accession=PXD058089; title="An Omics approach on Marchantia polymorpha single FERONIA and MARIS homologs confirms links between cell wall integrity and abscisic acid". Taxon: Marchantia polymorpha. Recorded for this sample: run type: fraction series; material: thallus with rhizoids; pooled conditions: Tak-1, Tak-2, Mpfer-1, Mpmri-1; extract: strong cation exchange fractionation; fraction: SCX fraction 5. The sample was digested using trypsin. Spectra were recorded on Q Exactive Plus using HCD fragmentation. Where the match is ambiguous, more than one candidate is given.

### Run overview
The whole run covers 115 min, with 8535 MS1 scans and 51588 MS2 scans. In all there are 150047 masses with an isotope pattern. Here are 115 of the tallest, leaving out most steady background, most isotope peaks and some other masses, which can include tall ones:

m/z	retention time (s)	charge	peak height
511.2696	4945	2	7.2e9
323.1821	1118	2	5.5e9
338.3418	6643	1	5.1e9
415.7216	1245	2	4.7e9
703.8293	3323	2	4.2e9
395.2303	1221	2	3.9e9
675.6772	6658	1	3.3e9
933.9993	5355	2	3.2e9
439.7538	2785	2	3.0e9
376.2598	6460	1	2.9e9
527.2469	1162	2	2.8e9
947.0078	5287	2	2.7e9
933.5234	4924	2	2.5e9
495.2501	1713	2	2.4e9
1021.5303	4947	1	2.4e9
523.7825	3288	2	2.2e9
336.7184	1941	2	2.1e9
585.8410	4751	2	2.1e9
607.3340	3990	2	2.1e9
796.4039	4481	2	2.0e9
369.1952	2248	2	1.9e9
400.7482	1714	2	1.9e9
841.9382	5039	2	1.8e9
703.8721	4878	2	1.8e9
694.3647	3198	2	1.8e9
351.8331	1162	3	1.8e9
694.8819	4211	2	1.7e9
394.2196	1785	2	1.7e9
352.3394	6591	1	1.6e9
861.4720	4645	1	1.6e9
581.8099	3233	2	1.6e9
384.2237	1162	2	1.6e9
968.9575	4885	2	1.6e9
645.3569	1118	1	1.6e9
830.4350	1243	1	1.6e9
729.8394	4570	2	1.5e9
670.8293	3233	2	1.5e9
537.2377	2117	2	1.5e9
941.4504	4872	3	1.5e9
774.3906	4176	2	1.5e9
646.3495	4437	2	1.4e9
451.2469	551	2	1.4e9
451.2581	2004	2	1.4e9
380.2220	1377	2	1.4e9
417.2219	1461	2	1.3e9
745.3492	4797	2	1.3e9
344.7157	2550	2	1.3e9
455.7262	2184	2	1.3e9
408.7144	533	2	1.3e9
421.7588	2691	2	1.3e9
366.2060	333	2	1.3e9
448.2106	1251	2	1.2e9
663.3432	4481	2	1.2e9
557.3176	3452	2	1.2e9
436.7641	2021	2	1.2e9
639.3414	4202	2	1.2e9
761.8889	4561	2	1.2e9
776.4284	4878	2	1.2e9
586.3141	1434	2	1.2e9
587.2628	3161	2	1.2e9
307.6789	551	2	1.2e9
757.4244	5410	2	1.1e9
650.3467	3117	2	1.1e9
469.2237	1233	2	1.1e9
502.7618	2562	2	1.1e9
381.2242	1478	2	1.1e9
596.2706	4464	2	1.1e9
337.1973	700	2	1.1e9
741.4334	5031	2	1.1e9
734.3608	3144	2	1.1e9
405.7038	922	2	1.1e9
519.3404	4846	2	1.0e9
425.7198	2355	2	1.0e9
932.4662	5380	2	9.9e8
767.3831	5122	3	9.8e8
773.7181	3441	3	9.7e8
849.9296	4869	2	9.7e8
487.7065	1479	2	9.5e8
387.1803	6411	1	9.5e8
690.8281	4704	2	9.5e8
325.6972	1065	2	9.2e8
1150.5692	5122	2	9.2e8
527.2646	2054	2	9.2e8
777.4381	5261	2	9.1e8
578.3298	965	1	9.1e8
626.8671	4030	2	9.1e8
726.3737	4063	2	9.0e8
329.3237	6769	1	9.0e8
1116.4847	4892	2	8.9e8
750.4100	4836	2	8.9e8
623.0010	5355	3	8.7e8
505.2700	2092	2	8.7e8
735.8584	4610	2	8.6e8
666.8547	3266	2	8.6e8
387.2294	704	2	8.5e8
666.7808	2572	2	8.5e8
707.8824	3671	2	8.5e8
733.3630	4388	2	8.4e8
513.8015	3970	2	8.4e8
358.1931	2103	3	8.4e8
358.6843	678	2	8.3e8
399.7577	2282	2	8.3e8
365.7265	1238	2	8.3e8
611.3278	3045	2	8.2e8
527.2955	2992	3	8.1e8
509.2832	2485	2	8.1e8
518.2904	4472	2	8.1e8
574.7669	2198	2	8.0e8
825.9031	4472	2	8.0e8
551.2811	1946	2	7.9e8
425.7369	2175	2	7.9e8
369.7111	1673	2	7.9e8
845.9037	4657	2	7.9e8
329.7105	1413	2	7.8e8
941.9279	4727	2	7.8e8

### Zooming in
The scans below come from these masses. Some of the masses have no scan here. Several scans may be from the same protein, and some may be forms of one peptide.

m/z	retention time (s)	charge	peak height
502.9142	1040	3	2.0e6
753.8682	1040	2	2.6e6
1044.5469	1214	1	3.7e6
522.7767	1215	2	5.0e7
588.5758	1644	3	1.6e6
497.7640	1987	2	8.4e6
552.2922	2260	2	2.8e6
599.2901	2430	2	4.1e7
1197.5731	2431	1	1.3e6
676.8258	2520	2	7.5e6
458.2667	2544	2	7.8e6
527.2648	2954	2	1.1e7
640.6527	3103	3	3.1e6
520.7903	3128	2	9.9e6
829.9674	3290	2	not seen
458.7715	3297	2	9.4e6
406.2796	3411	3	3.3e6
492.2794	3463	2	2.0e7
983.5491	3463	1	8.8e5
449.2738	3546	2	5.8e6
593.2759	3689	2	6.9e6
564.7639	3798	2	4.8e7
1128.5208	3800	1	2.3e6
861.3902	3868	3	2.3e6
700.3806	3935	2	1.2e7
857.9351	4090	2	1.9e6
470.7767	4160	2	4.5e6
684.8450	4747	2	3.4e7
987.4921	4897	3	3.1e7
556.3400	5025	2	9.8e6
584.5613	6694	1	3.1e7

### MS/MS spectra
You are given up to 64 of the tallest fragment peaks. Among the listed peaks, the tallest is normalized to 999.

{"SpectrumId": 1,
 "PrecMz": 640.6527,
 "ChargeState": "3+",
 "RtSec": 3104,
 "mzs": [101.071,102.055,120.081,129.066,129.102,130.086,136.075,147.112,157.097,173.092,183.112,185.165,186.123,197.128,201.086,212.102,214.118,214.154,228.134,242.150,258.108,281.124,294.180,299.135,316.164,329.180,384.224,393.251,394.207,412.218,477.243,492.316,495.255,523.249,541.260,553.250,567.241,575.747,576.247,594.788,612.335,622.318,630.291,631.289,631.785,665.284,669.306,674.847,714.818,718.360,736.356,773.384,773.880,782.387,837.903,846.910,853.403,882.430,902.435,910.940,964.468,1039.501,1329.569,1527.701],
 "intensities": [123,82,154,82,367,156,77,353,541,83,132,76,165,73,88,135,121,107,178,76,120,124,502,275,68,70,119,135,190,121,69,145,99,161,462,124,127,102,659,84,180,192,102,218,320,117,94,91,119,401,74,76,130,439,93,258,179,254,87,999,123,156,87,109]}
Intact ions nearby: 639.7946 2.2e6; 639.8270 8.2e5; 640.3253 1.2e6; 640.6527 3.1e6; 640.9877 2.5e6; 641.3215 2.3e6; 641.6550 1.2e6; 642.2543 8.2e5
Peak assignments: Q immonium at 101.071, E immonium at 102.055, F immonium at 120.081, internal GA at 129.066, a2+ at 129.102, y1-NH3+ at 130.086, y1+ at 147.112, b2+ at 157.097, internal AE-CO at 173.092, y3++ at 197.128, internal AE at 201.086, b3+ at 228.134, internal EQ at 258.108, y2+ at 294.180, y3+ at 393.251, y4+ at 492.316, y11++ at 674.847, b13++ at 714.818, y12++ at 718.360, y13-H2O++ at 773.384, y13-NH3++ at 773.880, y13++ at 782.387, y14-H2O++ at 837.903, y14++ at 846.910, y15++ at 882.430, y16-NH3++ at 902.435, y16++ at 910.940, b14+ at 1527.701
Match: VGAEQSNDRVEQDVVFK 0.99

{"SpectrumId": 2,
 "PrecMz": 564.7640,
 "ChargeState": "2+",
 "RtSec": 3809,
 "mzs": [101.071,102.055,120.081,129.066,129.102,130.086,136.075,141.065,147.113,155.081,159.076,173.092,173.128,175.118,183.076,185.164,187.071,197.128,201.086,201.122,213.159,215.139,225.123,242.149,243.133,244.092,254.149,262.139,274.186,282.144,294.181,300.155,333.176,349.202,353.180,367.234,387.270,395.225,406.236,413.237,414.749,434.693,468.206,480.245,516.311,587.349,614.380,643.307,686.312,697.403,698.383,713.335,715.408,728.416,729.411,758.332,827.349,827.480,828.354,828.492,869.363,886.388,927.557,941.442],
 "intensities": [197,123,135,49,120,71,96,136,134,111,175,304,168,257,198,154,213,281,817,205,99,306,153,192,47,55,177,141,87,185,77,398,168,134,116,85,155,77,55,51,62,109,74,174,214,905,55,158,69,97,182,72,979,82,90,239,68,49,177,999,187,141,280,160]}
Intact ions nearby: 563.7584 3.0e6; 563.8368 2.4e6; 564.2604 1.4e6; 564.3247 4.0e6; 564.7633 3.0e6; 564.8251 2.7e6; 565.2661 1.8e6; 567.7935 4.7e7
Peak assignments: Q immonium at 101.071, a1+ at 102.055, F immonium at 120.081, y1-H2O+ at 129.102, y1-NH3+ at 130.086, Y immonium at 136.075, y1+ at 147.113, a2+ at 215.139, b2-H2O+ at 225.123, b2+ at 243.133, y2+ at 262.139, y3+ at 333.176, b3-H2O+ at 353.180, y7-H2O++ at 434.693, b4-H2O+ at 468.206, y4+ at 480.245, y5+ at 643.307, y6+ at 758.332, y7-NH3+ at 869.363, y7+ at 886.388
Match: ELQDYFADK 0.99
Probable co-eluting peptide: EAVLQAELVR (2+), giving y1+ at 175.118, b2+ at 201.086, y2+ at 274.186, b3+ at 300.155, y3+ at 387.270, b4+ at 413.237, y4+ at 516.311, y5+ at 587.349, y6+ at 715.408, y7+ at 828.492, y8+ at 927.557

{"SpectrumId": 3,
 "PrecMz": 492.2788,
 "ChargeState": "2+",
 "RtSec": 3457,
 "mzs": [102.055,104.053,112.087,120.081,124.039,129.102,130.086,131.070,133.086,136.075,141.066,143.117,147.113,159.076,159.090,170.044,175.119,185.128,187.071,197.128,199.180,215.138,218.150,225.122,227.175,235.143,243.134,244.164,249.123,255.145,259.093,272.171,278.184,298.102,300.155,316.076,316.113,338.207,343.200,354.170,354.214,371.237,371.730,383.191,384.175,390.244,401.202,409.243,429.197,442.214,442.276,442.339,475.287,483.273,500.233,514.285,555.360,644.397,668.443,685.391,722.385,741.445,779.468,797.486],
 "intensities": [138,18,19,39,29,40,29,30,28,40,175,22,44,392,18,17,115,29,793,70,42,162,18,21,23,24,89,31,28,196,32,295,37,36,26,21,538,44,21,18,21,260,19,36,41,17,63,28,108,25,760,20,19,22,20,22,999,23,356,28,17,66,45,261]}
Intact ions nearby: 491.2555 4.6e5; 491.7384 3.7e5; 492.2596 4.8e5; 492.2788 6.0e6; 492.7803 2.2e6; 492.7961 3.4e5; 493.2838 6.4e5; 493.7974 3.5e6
Peak assignments: E immonium at 102.055, R-NH3 immonium at 112.087, a2+ at 159.076, y1+ at 175.119, internal LA at 185.128, b2+ at 187.071, internal VP at 197.128, internal IL-CO at 199.180, internal EI-CO at 215.138, internal EI-H2O at 225.122, internal IL at 227.175, internal EI at 243.134, y2-NH3+ at 255.145, internal EE at 259.093, y2+ at 272.171, y5++ at 278.184, b3-H2O+ at 298.102, b3+ at 316.113, y3-NH3+ at 354.214, y3+ at 371.237, y7-H2O++ at 390.244, a4+ at 401.202, b4+ at 429.197, y4+ at 442.276, prec-H2O++ at 483.273, y5+ at 555.360, y6+ at 668.443, y7-H2O+ at 779.468, y7+ at 797.486
Match: GEEILAVPR 0.99

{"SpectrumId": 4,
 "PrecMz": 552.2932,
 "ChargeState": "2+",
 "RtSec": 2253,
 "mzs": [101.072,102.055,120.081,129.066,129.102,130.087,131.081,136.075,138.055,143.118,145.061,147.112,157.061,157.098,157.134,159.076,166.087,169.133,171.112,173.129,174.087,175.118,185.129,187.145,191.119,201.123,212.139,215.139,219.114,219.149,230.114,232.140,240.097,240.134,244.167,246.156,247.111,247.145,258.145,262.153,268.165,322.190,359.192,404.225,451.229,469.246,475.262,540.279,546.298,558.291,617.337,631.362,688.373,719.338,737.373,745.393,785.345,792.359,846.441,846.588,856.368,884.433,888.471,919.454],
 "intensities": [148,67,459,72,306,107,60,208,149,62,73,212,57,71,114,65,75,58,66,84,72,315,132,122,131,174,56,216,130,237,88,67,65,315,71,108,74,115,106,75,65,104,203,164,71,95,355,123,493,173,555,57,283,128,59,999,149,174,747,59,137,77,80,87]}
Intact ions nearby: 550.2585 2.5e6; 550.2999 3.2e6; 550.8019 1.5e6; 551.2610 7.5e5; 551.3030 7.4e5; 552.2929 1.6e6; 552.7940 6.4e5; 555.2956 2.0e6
Peak assignments: internal GA-CO at 101.072, internal GA at 129.066, internal TG-CO at 131.081, b2+ at 145.061, internal TG at 159.076, internal SI-CO at 173.129, y1+ at 175.118, internal IT-CO at 187.145, internal SI at 201.123, internal IT at 215.139, internal TGA at 230.114, y2+ at 232.140, b3-H2O+ at 240.134, b3+ at 258.145, b4+ at 359.192, y4+ at 404.225, b6-H2O+ at 469.246, y5+ at 475.262, b7-H2O+ at 540.279, y6+ at 546.298, b7+ at 558.291, y7+ at 617.337, y8+ at 688.373, y9+ at 745.393, y10+ at 846.441
Match: GSITGAAAAATGR 0.99

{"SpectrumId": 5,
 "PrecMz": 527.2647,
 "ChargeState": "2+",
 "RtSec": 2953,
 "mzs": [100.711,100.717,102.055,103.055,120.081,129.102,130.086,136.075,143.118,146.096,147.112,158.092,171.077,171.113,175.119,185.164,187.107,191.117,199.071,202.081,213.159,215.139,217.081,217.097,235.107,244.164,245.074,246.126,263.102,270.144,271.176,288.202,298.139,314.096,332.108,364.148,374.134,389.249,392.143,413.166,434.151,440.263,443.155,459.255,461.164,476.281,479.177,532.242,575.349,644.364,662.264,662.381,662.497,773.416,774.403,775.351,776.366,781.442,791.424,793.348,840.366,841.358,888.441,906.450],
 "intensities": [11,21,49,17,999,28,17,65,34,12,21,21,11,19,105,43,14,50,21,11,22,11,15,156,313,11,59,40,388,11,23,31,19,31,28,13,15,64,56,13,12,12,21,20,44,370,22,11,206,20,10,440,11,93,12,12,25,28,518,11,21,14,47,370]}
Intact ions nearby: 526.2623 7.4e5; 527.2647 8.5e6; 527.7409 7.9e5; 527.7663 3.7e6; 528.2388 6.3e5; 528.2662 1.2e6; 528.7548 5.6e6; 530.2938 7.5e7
Peak assignments: E immonium at 102.055, F immonium at 120.081, y1-NH3+ at 158.092, y1+ at 175.119, internal SV at 187.107, internal ES-H2O at 199.071, internal TL at 215.139, internal ES at 217.081, a2+ at 235.107, internal DE at 245.074, b2+ at 263.102, y2-NH3+ at 271.176, y2+ at 288.202, internal DES-H2O at 314.096, internal DES at 332.108, a3+ at 364.148, b3-H2O+ at 374.134, y3+ at 389.249, b3+ at 392.143, y4-NH3+ at 459.255, b4-H2O+ at 461.164, y4+ at 476.281, b4+ at 479.177, y5+ at 575.349, y6-H2O+ at 644.364, y6+ at 662.381, y7-H2O+ at 773.416, y7-NH3+ at 774.403, y7+ at 791.424, y8-H2O+ at 888.441, y8+ at 906.450
Match: FDESVSTLR 0.99

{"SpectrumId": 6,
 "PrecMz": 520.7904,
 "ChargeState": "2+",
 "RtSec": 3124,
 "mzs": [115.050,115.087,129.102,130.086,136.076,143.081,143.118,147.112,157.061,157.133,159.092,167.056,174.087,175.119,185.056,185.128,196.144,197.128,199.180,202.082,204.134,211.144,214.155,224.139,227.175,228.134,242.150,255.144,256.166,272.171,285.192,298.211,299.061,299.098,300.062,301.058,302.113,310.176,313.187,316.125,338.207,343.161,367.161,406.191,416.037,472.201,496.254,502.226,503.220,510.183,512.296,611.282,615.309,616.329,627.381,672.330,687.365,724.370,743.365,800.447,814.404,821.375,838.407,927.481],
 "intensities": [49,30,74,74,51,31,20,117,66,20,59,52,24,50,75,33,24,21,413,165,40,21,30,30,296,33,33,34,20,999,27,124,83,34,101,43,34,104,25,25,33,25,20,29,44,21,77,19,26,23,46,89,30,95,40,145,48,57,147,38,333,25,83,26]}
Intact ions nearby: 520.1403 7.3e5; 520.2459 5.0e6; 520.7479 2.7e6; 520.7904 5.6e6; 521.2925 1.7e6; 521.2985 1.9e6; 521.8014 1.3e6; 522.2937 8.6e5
Peak assignments: internal AA-CO at 115.087, internal AA at 143.081, internal LA-CO at 157.133, y1+ at 175.119, internal LA at 185.128, a2+ at 199.180, b2+ at 227.175, internal AGI at 242.150, y2-NH3+ at 255.144, internal LAA at 256.166, y2+ at 272.171, b3+ at 298.211, internal LAAG at 313.187, y4+ at 502.226, y5+ at 615.309, y6+ at 672.330, y7+ at 743.365, y8+ at 814.404, y9+ at 927.481
Match: LLAAGIDDPR 0.99
Probable co-eluting peptide: SNNLDWYK (2+), giving y1+ at 147.112, b2+ at 202.082, y2+ at 310.176, b3+ at 316.125, y3+ at 496.254, y4+ at 611.282, y5+ at 724.370, y6+ at 838.407

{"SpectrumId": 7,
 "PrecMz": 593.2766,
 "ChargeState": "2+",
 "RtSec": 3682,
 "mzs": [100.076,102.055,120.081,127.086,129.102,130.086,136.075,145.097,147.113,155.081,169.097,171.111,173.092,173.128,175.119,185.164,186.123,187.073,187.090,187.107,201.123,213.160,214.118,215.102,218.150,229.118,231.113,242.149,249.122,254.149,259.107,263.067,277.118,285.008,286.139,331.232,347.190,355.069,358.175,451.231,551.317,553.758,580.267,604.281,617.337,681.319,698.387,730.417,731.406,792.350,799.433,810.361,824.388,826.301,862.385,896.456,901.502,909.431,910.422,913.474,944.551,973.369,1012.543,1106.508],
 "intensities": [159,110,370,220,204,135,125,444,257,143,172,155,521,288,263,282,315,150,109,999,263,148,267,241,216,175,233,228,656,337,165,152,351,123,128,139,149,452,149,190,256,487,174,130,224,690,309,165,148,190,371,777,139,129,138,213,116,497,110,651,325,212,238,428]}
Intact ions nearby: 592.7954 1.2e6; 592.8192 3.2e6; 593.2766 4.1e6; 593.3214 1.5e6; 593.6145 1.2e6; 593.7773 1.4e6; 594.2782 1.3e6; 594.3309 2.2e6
Peak assignments: a1+ at 102.055, F immonium at 120.081, y1+ at 175.119, a2+ at 249.122, b2-H2O+ at 259.107, b2+ at 277.118, b3-H2O+ at 358.175, y3+ at 451.231, y4+ at 580.267, y5+ at 681.319, y6-H2O+ at 792.350, y6+ at 810.361, y7+ at 909.431
Match: EFVETEFER 0.99
Probable co-eluting peptide: ATVNTFGYIAK (2+), giving y1+ at 147.113, b2+ at 173.092, y2+ at 218.150, y3+ at 331.232, y5+ at 551.317, y6+ at 698.387, y7+ at 799.433, y8+ at 913.474, y9+ at 1012.543

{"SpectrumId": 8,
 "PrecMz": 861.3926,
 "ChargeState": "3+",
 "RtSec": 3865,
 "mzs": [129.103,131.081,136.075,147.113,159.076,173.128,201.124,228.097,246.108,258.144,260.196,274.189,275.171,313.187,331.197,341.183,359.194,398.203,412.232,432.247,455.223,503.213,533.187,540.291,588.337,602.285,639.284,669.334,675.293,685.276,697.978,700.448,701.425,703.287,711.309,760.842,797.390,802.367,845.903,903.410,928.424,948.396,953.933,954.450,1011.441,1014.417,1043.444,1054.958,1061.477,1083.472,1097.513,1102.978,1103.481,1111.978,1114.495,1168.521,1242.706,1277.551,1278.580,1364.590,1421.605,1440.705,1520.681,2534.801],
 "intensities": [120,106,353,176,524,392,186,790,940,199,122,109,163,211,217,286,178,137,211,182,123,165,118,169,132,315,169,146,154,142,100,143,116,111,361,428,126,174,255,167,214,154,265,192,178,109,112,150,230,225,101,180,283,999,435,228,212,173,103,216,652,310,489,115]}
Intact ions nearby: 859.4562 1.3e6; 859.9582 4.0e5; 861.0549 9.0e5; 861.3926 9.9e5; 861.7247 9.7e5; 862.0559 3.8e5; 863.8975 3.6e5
Peak assignments: y1-H2O+ at 129.103, a2+ at 131.081, Y immonium at 136.075, y1+ at 147.113, b2+ at 159.076, internal SL-CO at 173.128, internal SL at 201.124, b3-H2O+ at 228.097, b3+ at 246.108, y2-NH3+ at 258.144, y2+ at 275.171, a4+ at 331.197, b4-H2O+ at 341.183, b4+ at 359.194, b5-H2O+ at 398.203, y3+ at 412.232, b6-H2O+ at 455.223, y4+ at 540.291, y10++ at 639.284, y5+ at 669.334, b8+ at 675.293, y12++ at 711.309, y13++ at 760.842, y6+ at 797.390, y15++ at 845.903, y16++ at 903.410, y7+ at 928.424, b11+ at 948.396, y17++ at 953.933, y18++ at 1011.441, b12-H2O+ at 1043.444, y19++ at 1054.958, b12+ at 1061.477, y20++ at 1083.472, y21-H2O++ at 1102.978, y21-NH3++ at 1103.481, y21++ at 1111.978, y9+ at 1114.495, y22++ at 1168.521, y10+ at 1277.551, y11+ at 1364.590, y12+ at 1421.605, y13+ at 1520.681
Match: TGSLGGSDTDGIVGSYGEMQEQHQK selected as M+1 0.99

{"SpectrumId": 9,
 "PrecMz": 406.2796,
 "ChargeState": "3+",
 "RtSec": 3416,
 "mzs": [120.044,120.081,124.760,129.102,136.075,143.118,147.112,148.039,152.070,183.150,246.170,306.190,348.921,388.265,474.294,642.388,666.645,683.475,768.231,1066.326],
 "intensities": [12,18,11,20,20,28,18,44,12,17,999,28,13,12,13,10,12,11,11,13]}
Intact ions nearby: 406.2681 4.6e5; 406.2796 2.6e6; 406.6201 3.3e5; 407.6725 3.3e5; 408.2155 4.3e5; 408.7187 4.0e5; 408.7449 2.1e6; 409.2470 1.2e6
Peak assignments: no assignments
Match: unknown

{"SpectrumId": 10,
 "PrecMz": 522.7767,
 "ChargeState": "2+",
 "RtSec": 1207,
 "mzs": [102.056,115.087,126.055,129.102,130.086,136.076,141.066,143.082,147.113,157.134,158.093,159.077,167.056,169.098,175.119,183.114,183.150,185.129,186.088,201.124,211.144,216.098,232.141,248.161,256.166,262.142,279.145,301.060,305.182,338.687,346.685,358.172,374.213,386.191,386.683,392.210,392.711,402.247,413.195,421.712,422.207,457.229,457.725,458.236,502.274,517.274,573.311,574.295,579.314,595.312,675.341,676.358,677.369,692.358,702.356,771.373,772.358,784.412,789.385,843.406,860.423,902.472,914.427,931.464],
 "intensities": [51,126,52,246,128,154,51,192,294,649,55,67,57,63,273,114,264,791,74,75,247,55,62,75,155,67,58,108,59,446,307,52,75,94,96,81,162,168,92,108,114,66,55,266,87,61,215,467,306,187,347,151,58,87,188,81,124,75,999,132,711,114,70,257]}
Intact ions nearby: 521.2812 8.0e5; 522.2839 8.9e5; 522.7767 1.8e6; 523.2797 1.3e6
Peak assignments: internal AA-CO at 115.087, internal TG-H2O at 141.066, internal AA at 143.082, a2+ at 157.134, y1-NH3+ at 158.093, internal TG at 159.077, y1+ at 175.119, b2+ at 185.129, internal AN at 186.088, internal NT at 216.098, b3+ at 256.166, internal AANT at 358.172, y7-H2O++ at 386.191, y7-NH3++ at 386.683, y3+ at 402.247, y8-H2O++ at 421.712, y8-NH3++ at 422.207, y9-H2O++ at 457.229, y9-NH3++ at 457.725, y4+ at 517.274, y5+ at 574.295, y6+ at 675.341, y7-NH3+ at 772.358, y7+ at 789.385, y8+ at 860.423, y9-NH3+ at 914.427, y9+ at 931.464
Match: LAANTGDQVR 0.99

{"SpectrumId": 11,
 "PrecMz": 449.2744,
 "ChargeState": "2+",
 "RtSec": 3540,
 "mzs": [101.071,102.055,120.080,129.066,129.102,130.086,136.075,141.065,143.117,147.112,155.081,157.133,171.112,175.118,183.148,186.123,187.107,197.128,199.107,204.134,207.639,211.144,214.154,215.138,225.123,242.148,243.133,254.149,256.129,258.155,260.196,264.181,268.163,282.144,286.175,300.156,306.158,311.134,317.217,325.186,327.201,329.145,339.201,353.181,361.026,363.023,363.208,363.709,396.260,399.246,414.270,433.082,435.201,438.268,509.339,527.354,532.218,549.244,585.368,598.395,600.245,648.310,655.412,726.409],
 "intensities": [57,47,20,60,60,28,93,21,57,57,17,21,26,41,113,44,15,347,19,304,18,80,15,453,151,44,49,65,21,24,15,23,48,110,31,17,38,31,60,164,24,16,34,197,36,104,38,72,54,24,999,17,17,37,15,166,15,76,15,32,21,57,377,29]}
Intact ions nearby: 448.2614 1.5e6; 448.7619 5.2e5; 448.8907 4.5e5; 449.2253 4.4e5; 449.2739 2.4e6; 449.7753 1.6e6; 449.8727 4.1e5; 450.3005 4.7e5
Peak assignments: internal GA-CO at 101.071, a1+ at 102.055, internal GA at 129.066, y1-H2O+ at 129.102, y1-NH3+ at 130.086, internal LG-CO at 143.117, y1+ at 147.112, internal LG at 171.112, internal IP-CO at 183.148, y2-H2O+ at 186.123, y2-NH3+ at 187.107, y2+ at 204.134, y4++ at 207.639, internal IP at 211.144, a2+ at 215.138, b2-H2O+ at 225.123, internal LGA at 242.148, b2+ at 243.133, y5++ at 264.181, internal PIG at 268.163, b3-H2O+ at 282.144, b3+ at 300.156, y3+ at 317.217, internal GAIP at 339.201, b4-H2O+ at 353.181, y4-H2O+ at 396.260, y4+ at 414.270, y5+ at 527.354, y6+ at 598.395, y7+ at 655.412
Match: ELGAIPIGK 0.99

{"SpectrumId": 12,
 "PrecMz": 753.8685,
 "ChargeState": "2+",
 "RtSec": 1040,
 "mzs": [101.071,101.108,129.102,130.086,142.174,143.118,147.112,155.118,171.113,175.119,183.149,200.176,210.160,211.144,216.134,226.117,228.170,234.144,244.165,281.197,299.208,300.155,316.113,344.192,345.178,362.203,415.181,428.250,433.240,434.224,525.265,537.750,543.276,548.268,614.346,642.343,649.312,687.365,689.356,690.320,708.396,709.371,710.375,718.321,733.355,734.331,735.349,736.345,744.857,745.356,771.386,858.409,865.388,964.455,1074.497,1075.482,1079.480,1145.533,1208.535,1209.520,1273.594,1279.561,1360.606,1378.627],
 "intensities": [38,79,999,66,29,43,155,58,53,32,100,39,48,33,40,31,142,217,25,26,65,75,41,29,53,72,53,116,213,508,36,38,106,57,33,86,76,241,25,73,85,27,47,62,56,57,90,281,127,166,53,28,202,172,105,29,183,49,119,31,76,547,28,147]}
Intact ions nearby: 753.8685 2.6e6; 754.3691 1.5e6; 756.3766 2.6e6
Peak assignments: Q immonium at 101.071, a1+ at 101.108, y1-H2O+ at 129.102, y1-NH3+ at 130.086, internal VA-CO at 143.118, y1+ at 147.112, internal VA at 171.113, a2+ at 200.176, b2-H2O+ at 210.160, b2-NH3+ at 211.144, y2-H2O+ at 216.134, b2+ at 228.170, y2+ at 234.144, b3-H2O+ at 281.197, b3+ at 299.208, internal VAE at 300.155, internal AED at 316.113, y3-H2O+ at 344.192, y3-NH3+ at 345.178, y3+ at 362.203, internal VAED at 415.181, b4+ at 428.250, y4+ at 433.240, b5-H2O+ at 525.265, b10++ at 537.750, b5+ at 543.276, y5+ at 548.268, a6+ at 614.346, b6+ at 642.343, y6+ at 649.312, y7+ at 736.345, prec-H2O++ at 744.857, prec-NH3++ at 745.356, b7+ at 771.386, b8+ at 858.409, y8+ at 865.388, y9+ at 964.455, b10+ at 1074.497, y10+ at 1079.480, b11+ at 1145.533, y11+ at 1208.535, b12+ at 1273.594, y12+ at 1279.561, b13+ at 1360.606, y13+ at 1378.627
Match: KVAEDVESTDAQSK 0.99

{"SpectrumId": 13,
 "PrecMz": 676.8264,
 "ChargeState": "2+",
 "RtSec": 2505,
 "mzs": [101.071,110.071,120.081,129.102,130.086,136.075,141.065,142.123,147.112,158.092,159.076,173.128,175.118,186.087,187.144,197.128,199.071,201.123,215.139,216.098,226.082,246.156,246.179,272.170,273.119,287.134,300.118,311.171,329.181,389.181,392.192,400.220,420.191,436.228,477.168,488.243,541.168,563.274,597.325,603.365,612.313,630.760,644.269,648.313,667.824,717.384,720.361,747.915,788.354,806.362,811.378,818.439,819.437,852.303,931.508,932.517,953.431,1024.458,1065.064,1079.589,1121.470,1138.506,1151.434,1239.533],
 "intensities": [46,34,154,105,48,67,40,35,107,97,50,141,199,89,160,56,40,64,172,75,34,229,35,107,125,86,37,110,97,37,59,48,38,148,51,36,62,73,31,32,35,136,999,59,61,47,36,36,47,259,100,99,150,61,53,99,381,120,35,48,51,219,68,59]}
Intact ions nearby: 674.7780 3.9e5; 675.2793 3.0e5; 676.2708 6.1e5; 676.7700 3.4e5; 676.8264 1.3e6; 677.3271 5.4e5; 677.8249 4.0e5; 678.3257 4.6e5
Peak assignments: F immonium at 120.081, y1-NH3+ at 158.092, y1+ at 175.118, a2+ at 187.144, b2-H2O+ at 197.128, b2+ at 215.139, y2+ at 246.156, internal TNA at 287.134, b3-H2O+ at 311.171, b3+ at 329.181, b4+ at 400.220, y5+ at 563.274, prec-H2O++ at 667.824, y7-H2O+ at 788.354, y7+ at 806.362, y8+ at 953.431, y9+ at 1024.458, y10+ at 1138.506
Match: ITNAFENTTDAR 0.99

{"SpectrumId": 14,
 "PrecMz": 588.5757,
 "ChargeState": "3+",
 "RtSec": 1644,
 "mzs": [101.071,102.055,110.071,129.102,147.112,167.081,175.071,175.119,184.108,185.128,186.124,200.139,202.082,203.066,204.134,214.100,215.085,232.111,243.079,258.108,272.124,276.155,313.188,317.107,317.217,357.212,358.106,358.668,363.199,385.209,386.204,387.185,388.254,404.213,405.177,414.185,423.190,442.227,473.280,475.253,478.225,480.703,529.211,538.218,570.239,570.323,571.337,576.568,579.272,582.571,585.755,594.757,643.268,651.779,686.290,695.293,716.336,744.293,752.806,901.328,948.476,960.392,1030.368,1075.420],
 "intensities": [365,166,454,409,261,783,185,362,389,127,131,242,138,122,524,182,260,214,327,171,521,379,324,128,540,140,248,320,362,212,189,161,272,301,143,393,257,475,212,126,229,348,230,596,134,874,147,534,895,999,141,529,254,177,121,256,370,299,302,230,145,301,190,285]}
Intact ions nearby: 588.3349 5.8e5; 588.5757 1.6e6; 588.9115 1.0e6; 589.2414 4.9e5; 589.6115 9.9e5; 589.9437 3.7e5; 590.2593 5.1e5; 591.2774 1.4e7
Peak assignments: a1+ at 101.071, E immonium at 102.055, H immonium at 110.071, internal DS-CO at 175.071, y1+ at 175.119, internal SN at 202.082, internal DS at 203.066, a2+ at 232.111, b2-NH3+ at 243.079, internal DSN at 317.107, b3-NH3+ at 358.106, y6++ at 358.668, y3+ at 363.199, y7-H2O++ at 414.185, y7++ at 423.190, y4+ at 478.225, y8++ at 480.703, y9-H2O++ at 529.211, y9++ at 538.218, y5+ at 579.272, prec-H2O+++ at 582.571, y10-H2O++ at 585.755, y10++ at 594.757, y11-NH3++ at 643.268, y11++ at 651.779, y12-H2O++ at 686.290, y12++ at 695.293, y6+ at 716.336, y13-NH3++ at 744.293, y13++ at 752.806, b8-H2O+ at 901.328, y8+ at 960.392, b9-H2O+ at 1030.368, y9+ at 1075.420
Match: QMDSNLDDEHTDTSR 0.99

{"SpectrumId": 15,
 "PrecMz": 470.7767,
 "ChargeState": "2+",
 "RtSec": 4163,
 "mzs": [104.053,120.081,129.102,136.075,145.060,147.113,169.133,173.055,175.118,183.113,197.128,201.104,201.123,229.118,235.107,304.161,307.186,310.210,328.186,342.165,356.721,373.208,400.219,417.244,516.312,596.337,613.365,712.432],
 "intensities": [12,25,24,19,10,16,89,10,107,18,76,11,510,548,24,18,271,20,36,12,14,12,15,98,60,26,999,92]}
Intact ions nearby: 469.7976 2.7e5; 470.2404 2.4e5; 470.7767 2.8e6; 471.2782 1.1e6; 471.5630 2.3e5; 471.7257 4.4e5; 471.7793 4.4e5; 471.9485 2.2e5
Peak assignments: internal VP-CO at 169.133, y1+ at 175.118, internal VP at 197.128, a2+ at 201.123, b2+ at 229.118, y2+ at 304.161, y5++ at 307.186, internal LVP at 310.210, b3+ at 328.186, y6++ at 356.721, y3-NH3+ at 400.219, y3+ at 417.244, y4+ at 516.312, y5-NH3+ at 596.337, y5+ at 613.365, y6+ at 712.432
Match: DLVPVIER 0.99

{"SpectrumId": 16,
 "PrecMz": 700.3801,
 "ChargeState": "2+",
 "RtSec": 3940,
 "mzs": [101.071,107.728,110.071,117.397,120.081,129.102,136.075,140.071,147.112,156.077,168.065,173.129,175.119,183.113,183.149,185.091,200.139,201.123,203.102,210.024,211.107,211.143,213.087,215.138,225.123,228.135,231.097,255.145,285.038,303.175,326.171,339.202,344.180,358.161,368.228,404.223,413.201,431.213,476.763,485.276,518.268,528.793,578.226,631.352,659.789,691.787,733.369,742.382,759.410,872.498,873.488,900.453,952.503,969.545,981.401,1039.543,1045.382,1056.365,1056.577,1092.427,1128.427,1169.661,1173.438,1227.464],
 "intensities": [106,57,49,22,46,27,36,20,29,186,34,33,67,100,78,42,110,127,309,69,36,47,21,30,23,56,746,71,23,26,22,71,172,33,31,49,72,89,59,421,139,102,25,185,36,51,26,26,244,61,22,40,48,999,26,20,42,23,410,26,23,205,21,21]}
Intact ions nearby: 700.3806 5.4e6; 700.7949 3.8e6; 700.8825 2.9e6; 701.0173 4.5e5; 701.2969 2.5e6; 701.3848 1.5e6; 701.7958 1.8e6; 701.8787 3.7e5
Peak assignments: Q immonium at 101.071, internal LS-CO at 173.129, y1+ at 175.119, internal LS-H2O at 183.113, internal PL-CO at 183.149, internal SP at 185.091, internal IN-CO at 200.139, internal LS at 201.123, a2+ at 203.102, internal PL at 211.143, b2-H2O+ at 213.087, internal IN at 228.135, b2+ at 231.097, y2+ at 303.175, b3-H2O+ at 326.171, internal PLQ at 339.202, b3+ at 344.180, y3+ at 404.223, b4-H2O+ at 413.201, b4+ at 431.213, y8-NH3++ at 476.763, y8++ at 485.276, y4+ at 518.268, y9++ at 528.793, y5+ at 631.352, y6-NH3+ at 742.382, y6+ at 759.410, y7+ at 872.498, y8+ at 969.545, y9-NH3+ at 1039.543, y9+ at 1056.577, y10+ at 1169.661
Match: TELSPLQINTQR 0.99

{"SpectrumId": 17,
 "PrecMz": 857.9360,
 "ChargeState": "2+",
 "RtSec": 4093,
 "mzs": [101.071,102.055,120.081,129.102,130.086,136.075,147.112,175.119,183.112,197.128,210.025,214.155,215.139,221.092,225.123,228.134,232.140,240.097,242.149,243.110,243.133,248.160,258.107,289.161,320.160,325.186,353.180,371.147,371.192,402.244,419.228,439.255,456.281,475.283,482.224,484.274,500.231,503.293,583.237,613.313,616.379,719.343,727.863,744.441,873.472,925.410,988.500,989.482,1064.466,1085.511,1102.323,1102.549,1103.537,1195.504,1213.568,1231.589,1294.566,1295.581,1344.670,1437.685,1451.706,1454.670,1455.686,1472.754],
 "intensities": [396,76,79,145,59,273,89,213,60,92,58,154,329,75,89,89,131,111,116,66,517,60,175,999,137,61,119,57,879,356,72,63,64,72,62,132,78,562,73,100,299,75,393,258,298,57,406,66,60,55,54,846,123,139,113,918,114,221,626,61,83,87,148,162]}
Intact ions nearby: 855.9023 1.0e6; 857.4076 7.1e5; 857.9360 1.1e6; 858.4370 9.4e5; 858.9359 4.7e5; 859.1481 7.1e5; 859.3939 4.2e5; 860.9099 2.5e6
Peak assignments: Q immonium at 101.071, E immonium at 102.055, y1+ at 175.119, internal QL-CO at 214.155, a2+ at 215.139, b2-H2O+ at 225.123, internal IGG at 228.134, y2+ at 232.140, internal EQ-H2O at 240.097, internal QL at 242.149, b2+ at 243.133, internal EQ at 258.107, y3+ at 289.161, b3-H2O+ at 353.180, b3+ at 371.192, y4+ at 402.244, a4+ at 456.281, b4+ at 484.274, internal EQLE at 500.231, y5+ at 503.293, b5+ at 613.313, y6+ at 616.379, y13-H2O++ at 727.863, y7+ at 744.441, y8+ at 873.472, y9+ at 988.500, y10-NH3+ at 1085.511, y10+ at 1102.549, y11-H2O+ at 1213.568, y11+ at 1231.589, y12+ at 1344.670
Match: IEQLENDEQLTIGGR 0.99

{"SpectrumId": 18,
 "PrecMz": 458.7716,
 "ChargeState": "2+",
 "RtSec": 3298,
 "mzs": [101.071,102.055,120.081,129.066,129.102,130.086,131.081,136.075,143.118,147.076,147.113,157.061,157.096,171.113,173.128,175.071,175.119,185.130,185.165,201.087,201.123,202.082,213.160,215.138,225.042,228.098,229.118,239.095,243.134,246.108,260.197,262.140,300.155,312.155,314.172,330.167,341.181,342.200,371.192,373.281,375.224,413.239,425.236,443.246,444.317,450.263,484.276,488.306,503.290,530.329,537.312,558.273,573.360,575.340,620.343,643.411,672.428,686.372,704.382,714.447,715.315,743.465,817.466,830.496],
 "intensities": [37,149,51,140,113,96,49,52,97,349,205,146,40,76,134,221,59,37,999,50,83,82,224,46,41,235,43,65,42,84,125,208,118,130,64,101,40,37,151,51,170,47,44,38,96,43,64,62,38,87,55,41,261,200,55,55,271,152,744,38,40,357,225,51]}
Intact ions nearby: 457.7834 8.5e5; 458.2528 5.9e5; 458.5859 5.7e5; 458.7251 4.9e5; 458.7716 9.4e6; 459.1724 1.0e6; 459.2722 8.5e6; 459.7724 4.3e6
Peak assignments: y1-H2O+ at 129.102, y1-NH3+ at 130.086, y1+ at 147.113, a2+ at 201.123, b2+ at 229.118, y2+ at 260.197, b3+ at 342.200, y3+ at 373.281, y4+ at 488.306, y5+ at 575.340
Match: [Acetyl]-VSLSDLLK 0.90

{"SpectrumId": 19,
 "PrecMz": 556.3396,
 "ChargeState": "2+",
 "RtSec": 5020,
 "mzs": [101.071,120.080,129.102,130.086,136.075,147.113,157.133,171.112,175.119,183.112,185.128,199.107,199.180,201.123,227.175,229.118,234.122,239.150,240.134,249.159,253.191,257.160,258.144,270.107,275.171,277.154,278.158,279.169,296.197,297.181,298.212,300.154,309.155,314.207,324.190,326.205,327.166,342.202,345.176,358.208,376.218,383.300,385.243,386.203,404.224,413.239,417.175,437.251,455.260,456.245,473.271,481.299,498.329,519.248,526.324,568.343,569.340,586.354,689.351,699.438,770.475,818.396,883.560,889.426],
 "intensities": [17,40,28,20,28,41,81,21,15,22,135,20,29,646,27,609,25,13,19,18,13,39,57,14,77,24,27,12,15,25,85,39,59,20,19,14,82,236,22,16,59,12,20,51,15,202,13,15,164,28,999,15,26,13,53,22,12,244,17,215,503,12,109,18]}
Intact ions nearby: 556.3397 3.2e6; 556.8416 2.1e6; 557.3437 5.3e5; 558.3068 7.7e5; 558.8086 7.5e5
Peak assignments: no assignments
Match: unidentified

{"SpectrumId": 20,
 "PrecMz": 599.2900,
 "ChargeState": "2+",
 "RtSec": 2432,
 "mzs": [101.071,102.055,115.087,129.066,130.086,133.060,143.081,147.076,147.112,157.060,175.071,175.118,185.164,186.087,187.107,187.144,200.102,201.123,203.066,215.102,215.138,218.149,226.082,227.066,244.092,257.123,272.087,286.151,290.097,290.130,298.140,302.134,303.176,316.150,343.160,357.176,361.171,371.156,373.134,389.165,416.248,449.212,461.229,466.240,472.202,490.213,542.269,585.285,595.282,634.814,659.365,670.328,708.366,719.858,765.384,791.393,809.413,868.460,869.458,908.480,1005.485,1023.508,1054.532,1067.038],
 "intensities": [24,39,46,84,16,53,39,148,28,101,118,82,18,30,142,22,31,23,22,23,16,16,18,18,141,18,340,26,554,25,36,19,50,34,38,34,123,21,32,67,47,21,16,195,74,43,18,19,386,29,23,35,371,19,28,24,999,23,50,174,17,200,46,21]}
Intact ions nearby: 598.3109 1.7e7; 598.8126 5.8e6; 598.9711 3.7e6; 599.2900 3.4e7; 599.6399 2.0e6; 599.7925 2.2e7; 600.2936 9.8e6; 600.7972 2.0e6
Peak assignments: Q immonium at 101.071, E immonium at 102.055, a2+ at 147.076, b2-H2O+ at 157.060, b2+ at 175.071, y1+ at 175.118, internal DV-CO at 187.107, internal TI-CO at 187.144, internal VT at 201.123, internal SD at 203.066, internal DV at 215.102, internal TI at 215.138, b3-H2O+ at 272.087, y2-NH3+ at 286.151, b3+ at 290.097, internal DVT-H2O at 298.140, internal SDV at 302.134, y2+ at 303.176, internal DVT at 316.150, a4+ at 361.171, b4-H2O+ at 371.156, b4+ at 389.165, y3-NH3+ at 449.212, y3+ at 466.240, b5-H2O+ at 472.202, b5+ at 490.213, b6-H2O+ at 585.285, y4+ at 595.282, y5+ at 708.366, y6+ at 809.413, y7+ at 908.480, y8+ at 1023.508
Match: SSDVTIEYQR 0.99

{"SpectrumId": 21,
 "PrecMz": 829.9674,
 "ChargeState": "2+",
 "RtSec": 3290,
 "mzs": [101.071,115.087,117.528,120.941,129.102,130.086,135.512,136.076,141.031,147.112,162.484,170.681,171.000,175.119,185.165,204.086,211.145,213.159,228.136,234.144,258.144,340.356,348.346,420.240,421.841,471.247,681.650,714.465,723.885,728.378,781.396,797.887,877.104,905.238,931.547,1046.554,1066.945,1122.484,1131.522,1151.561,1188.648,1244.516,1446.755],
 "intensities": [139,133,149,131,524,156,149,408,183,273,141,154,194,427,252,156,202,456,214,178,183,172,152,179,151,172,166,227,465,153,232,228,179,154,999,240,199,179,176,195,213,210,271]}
Peak assignments: y1-H2O+ at 129.102, y1-NH3+ at 130.086, y1+ at 147.112, a2+ at 185.165, b2+ at 213.159, y2+ at 234.144, y4+ at 420.240, b4+ at 471.247, y13++ at 723.885, b6+ at 728.378, y9+ at 931.547, y13+ at 1446.755
Match: VIEEEKPITSLSVSK 0.90

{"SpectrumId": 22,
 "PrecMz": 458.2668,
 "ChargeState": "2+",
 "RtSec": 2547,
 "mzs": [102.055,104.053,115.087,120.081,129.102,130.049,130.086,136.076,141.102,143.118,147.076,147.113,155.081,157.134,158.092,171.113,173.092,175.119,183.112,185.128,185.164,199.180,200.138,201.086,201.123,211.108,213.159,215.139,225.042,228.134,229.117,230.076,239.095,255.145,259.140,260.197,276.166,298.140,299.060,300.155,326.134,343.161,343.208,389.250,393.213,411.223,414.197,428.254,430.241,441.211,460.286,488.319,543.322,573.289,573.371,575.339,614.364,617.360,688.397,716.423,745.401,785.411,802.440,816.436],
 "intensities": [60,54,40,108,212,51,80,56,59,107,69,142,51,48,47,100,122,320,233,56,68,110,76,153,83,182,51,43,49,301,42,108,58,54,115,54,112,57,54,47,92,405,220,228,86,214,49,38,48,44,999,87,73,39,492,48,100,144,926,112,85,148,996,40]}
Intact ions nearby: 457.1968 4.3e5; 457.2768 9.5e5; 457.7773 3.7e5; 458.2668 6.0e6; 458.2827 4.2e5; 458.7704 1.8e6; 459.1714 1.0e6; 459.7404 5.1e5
Peak assignments: internal IA-CO at 157.134, y1-NH3+ at 158.092, y1+ at 175.119, internal IA at 185.128, a2+ at 200.138, internal DI-CO at 201.123, b2-NH3+ at 211.108, internal IT at 215.139, b2+ at 228.134, internal DI at 229.117, internal ND at 230.076, y2-NH3+ at 259.140, y2+ at 276.166, internal DIA at 300.155, b3-NH3+ at 326.134, b3+ at 343.161, y3+ at 389.250, y7-NH3++ at 393.213, internal NDIA at 414.197, y4+ at 460.286, y5+ at 573.371, y6+ at 688.397, y7-NH3+ at 785.411, y7+ at 802.440
Match: INDIAITR 0.99

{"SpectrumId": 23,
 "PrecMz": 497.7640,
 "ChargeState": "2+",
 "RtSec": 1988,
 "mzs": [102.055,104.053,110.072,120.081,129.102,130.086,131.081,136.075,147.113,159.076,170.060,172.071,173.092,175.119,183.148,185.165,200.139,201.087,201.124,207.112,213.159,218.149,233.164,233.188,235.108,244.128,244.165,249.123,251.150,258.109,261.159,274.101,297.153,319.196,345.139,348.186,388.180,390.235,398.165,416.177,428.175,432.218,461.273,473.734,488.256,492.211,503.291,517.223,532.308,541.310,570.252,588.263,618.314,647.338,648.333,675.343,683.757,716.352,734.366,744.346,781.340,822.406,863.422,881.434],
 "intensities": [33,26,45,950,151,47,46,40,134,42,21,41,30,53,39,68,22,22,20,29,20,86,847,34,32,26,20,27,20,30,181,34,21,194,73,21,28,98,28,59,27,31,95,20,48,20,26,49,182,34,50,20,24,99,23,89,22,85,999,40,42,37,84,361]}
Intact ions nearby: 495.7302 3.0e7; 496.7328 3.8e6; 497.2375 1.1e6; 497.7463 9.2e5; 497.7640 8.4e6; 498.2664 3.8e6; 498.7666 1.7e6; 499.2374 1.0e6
Peak assignments: F immonium at 120.081, y1-H2O+ at 129.102, y1-NH3+ at 130.086, y1+ at 147.113, internal AT at 173.092, y2-H2O+ at 200.139, y2-NH3+ at 201.124, internal FS-CO at 207.112, y2+ at 218.149, a2+ at 233.164, internal FS at 235.108, internal AAT at 244.128, internal DAA at 258.109, b2+ at 261.159, internal SDA at 274.101, y3+ at 319.196, internal SDAA at 345.139, b3+ at 348.186, y4+ at 390.235, y9-H2O++ at 432.218, y5+ at 461.273, y6+ at 532.308, y7+ at 647.338, y8-H2O+ at 716.352, y8+ at 734.366, y9-H2O+ at 863.422, y9+ at 881.434
Match: IFSDAAATAK 0.99

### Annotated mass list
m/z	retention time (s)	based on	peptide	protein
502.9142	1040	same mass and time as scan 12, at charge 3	KVAEDVESTDAQSK	Uncharacterized protein (A0A176WSV8)
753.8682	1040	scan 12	KVAEDVESTDAQSK	Uncharacterized protein (A0A176WSV8)
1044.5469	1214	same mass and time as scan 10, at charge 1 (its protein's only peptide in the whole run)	LAANTGDQVR	VTT domain-containing protein (A0AAF6AZ02) (rests on one peptide)
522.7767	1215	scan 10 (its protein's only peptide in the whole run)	LAANTGDQVR	VTT domain-containing protein (A0AAF6AZ02) (rests on one peptide)
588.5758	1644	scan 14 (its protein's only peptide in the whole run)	QMDSNLDDEHTDTSR	Rhodanese domain-containing protein (A0A176W3U7) (rests on one peptide)
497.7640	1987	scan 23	IFSDAAATAK	Amidase domain-containing protein (A0A176VI13)
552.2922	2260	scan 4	GSITGAAAAATGR	Uncharacterized protein (A0A176WSV8)
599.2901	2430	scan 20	SSDVTIEYQR	Uncharacterized protein (A0A176WR26)
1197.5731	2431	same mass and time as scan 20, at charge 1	SSDVTIEYQR	Uncharacterized protein (A0A176WR26)
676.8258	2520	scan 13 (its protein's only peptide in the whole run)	ITNAFENTTDAR	Mitogen-activated protein kinase (A0A176WA90) (rests on one peptide)
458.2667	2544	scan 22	INDIAITR	CTLH domain-containing protein (A0A176VE31)
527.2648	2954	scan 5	FDESVSTLR	CTLH domain-containing protein (A0A176VE31)
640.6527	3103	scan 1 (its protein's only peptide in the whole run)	VGAEQSNDRVEQDVVFK	YMF19 (rests on one peptide)
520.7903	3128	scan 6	LLAAGIDDPR	SET domain-containing protein (A0A176W6S5)
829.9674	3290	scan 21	VIEEEKPITSLSVSK	CTLH domain-containing protein (A0A176VE31)
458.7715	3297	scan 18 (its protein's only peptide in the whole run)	[Acetyl]-VSLSDLLK	Tubulin--tyrosine ligase-like protein 9 (A0A176WKA4) (rests on one peptide)
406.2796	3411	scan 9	no label	-
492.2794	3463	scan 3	GEEILAVPR	SET domain-containing protein (A0A176W6S5)
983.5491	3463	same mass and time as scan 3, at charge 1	GEEILAVPR	SET domain-containing protein (A0A176W6S5)
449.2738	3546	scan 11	ELGAIPIGK	Amidase domain-containing protein (A0A176VI13)
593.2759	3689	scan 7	EFVETEFER	SET domain-containing protein (A0A176W6S5)
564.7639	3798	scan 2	ELQDYFADK	Uncharacterized protein (A0A176WR26)
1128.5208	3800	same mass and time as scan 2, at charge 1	ELQDYFADK	Uncharacterized protein (A0A176WR26)
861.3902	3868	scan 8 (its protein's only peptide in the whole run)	TGSLGGSDTDGIVGSYGEMQEQHQK selected as M+1	Amino acid transporter transmembrane domain-containing protein (A0A176VZ94) (rests on one peptide)
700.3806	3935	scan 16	TELSPLQINTQR	CTLH domain-containing protein (A0A176VE31)
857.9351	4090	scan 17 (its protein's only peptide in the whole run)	IEQLENDEQLTIGGR	Amino acid transporter transmembrane domain-containing protein (A0A176VZ94) (rests on one peptide)
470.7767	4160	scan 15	DLVPVIER	Uncharacterized protein (A0A176WSV8)
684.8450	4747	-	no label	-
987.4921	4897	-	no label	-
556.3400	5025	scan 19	no label	-
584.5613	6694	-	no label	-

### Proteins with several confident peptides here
- Scans 2 and 20: 2 peptides of Uncharacterized protein (AXG93_1864s1100, A0A176WR26). These scans cover residues 70-79 and 84-92 of its 230 residues.
- Scans 3, 6 and 7: 3 peptides of SET domain-containing protein (AXG93_638s1520, A0A176W6S5). These scans cover residues 121-129, 210-218 and 459-468 of its 527 residues.
- Scans 4, 12 and 15: 3 peptides of Uncharacterized protein (AXG93_1356s1070, A0A176WSV8). These scans cover residues 711-723, 944-951 and 1247-1260 of its 1288 residues.
- Scans 5, 16, 21 and 22: 4 peptides of CTLH domain-containing protein (AXG93_1923s1270, A0A176VE31). These scans cover residues 108-116, 156-167, 401-408 and 434-448 of its 593 residues.
- Scans 8 and 17: 2 peptides of Amino acid transporter transmembrane domain-containing protein (AXG93_1955s1050, A0A176VZ94). These scans cover residues 6-45 of its 706 residues.
- Scans 11 and 23: 2 peptides of Amidase domain-containing protein (AXG93_1520s1350, A0A176VI13). These scans cover residues 108-116 and 403-412 of its 549 residues.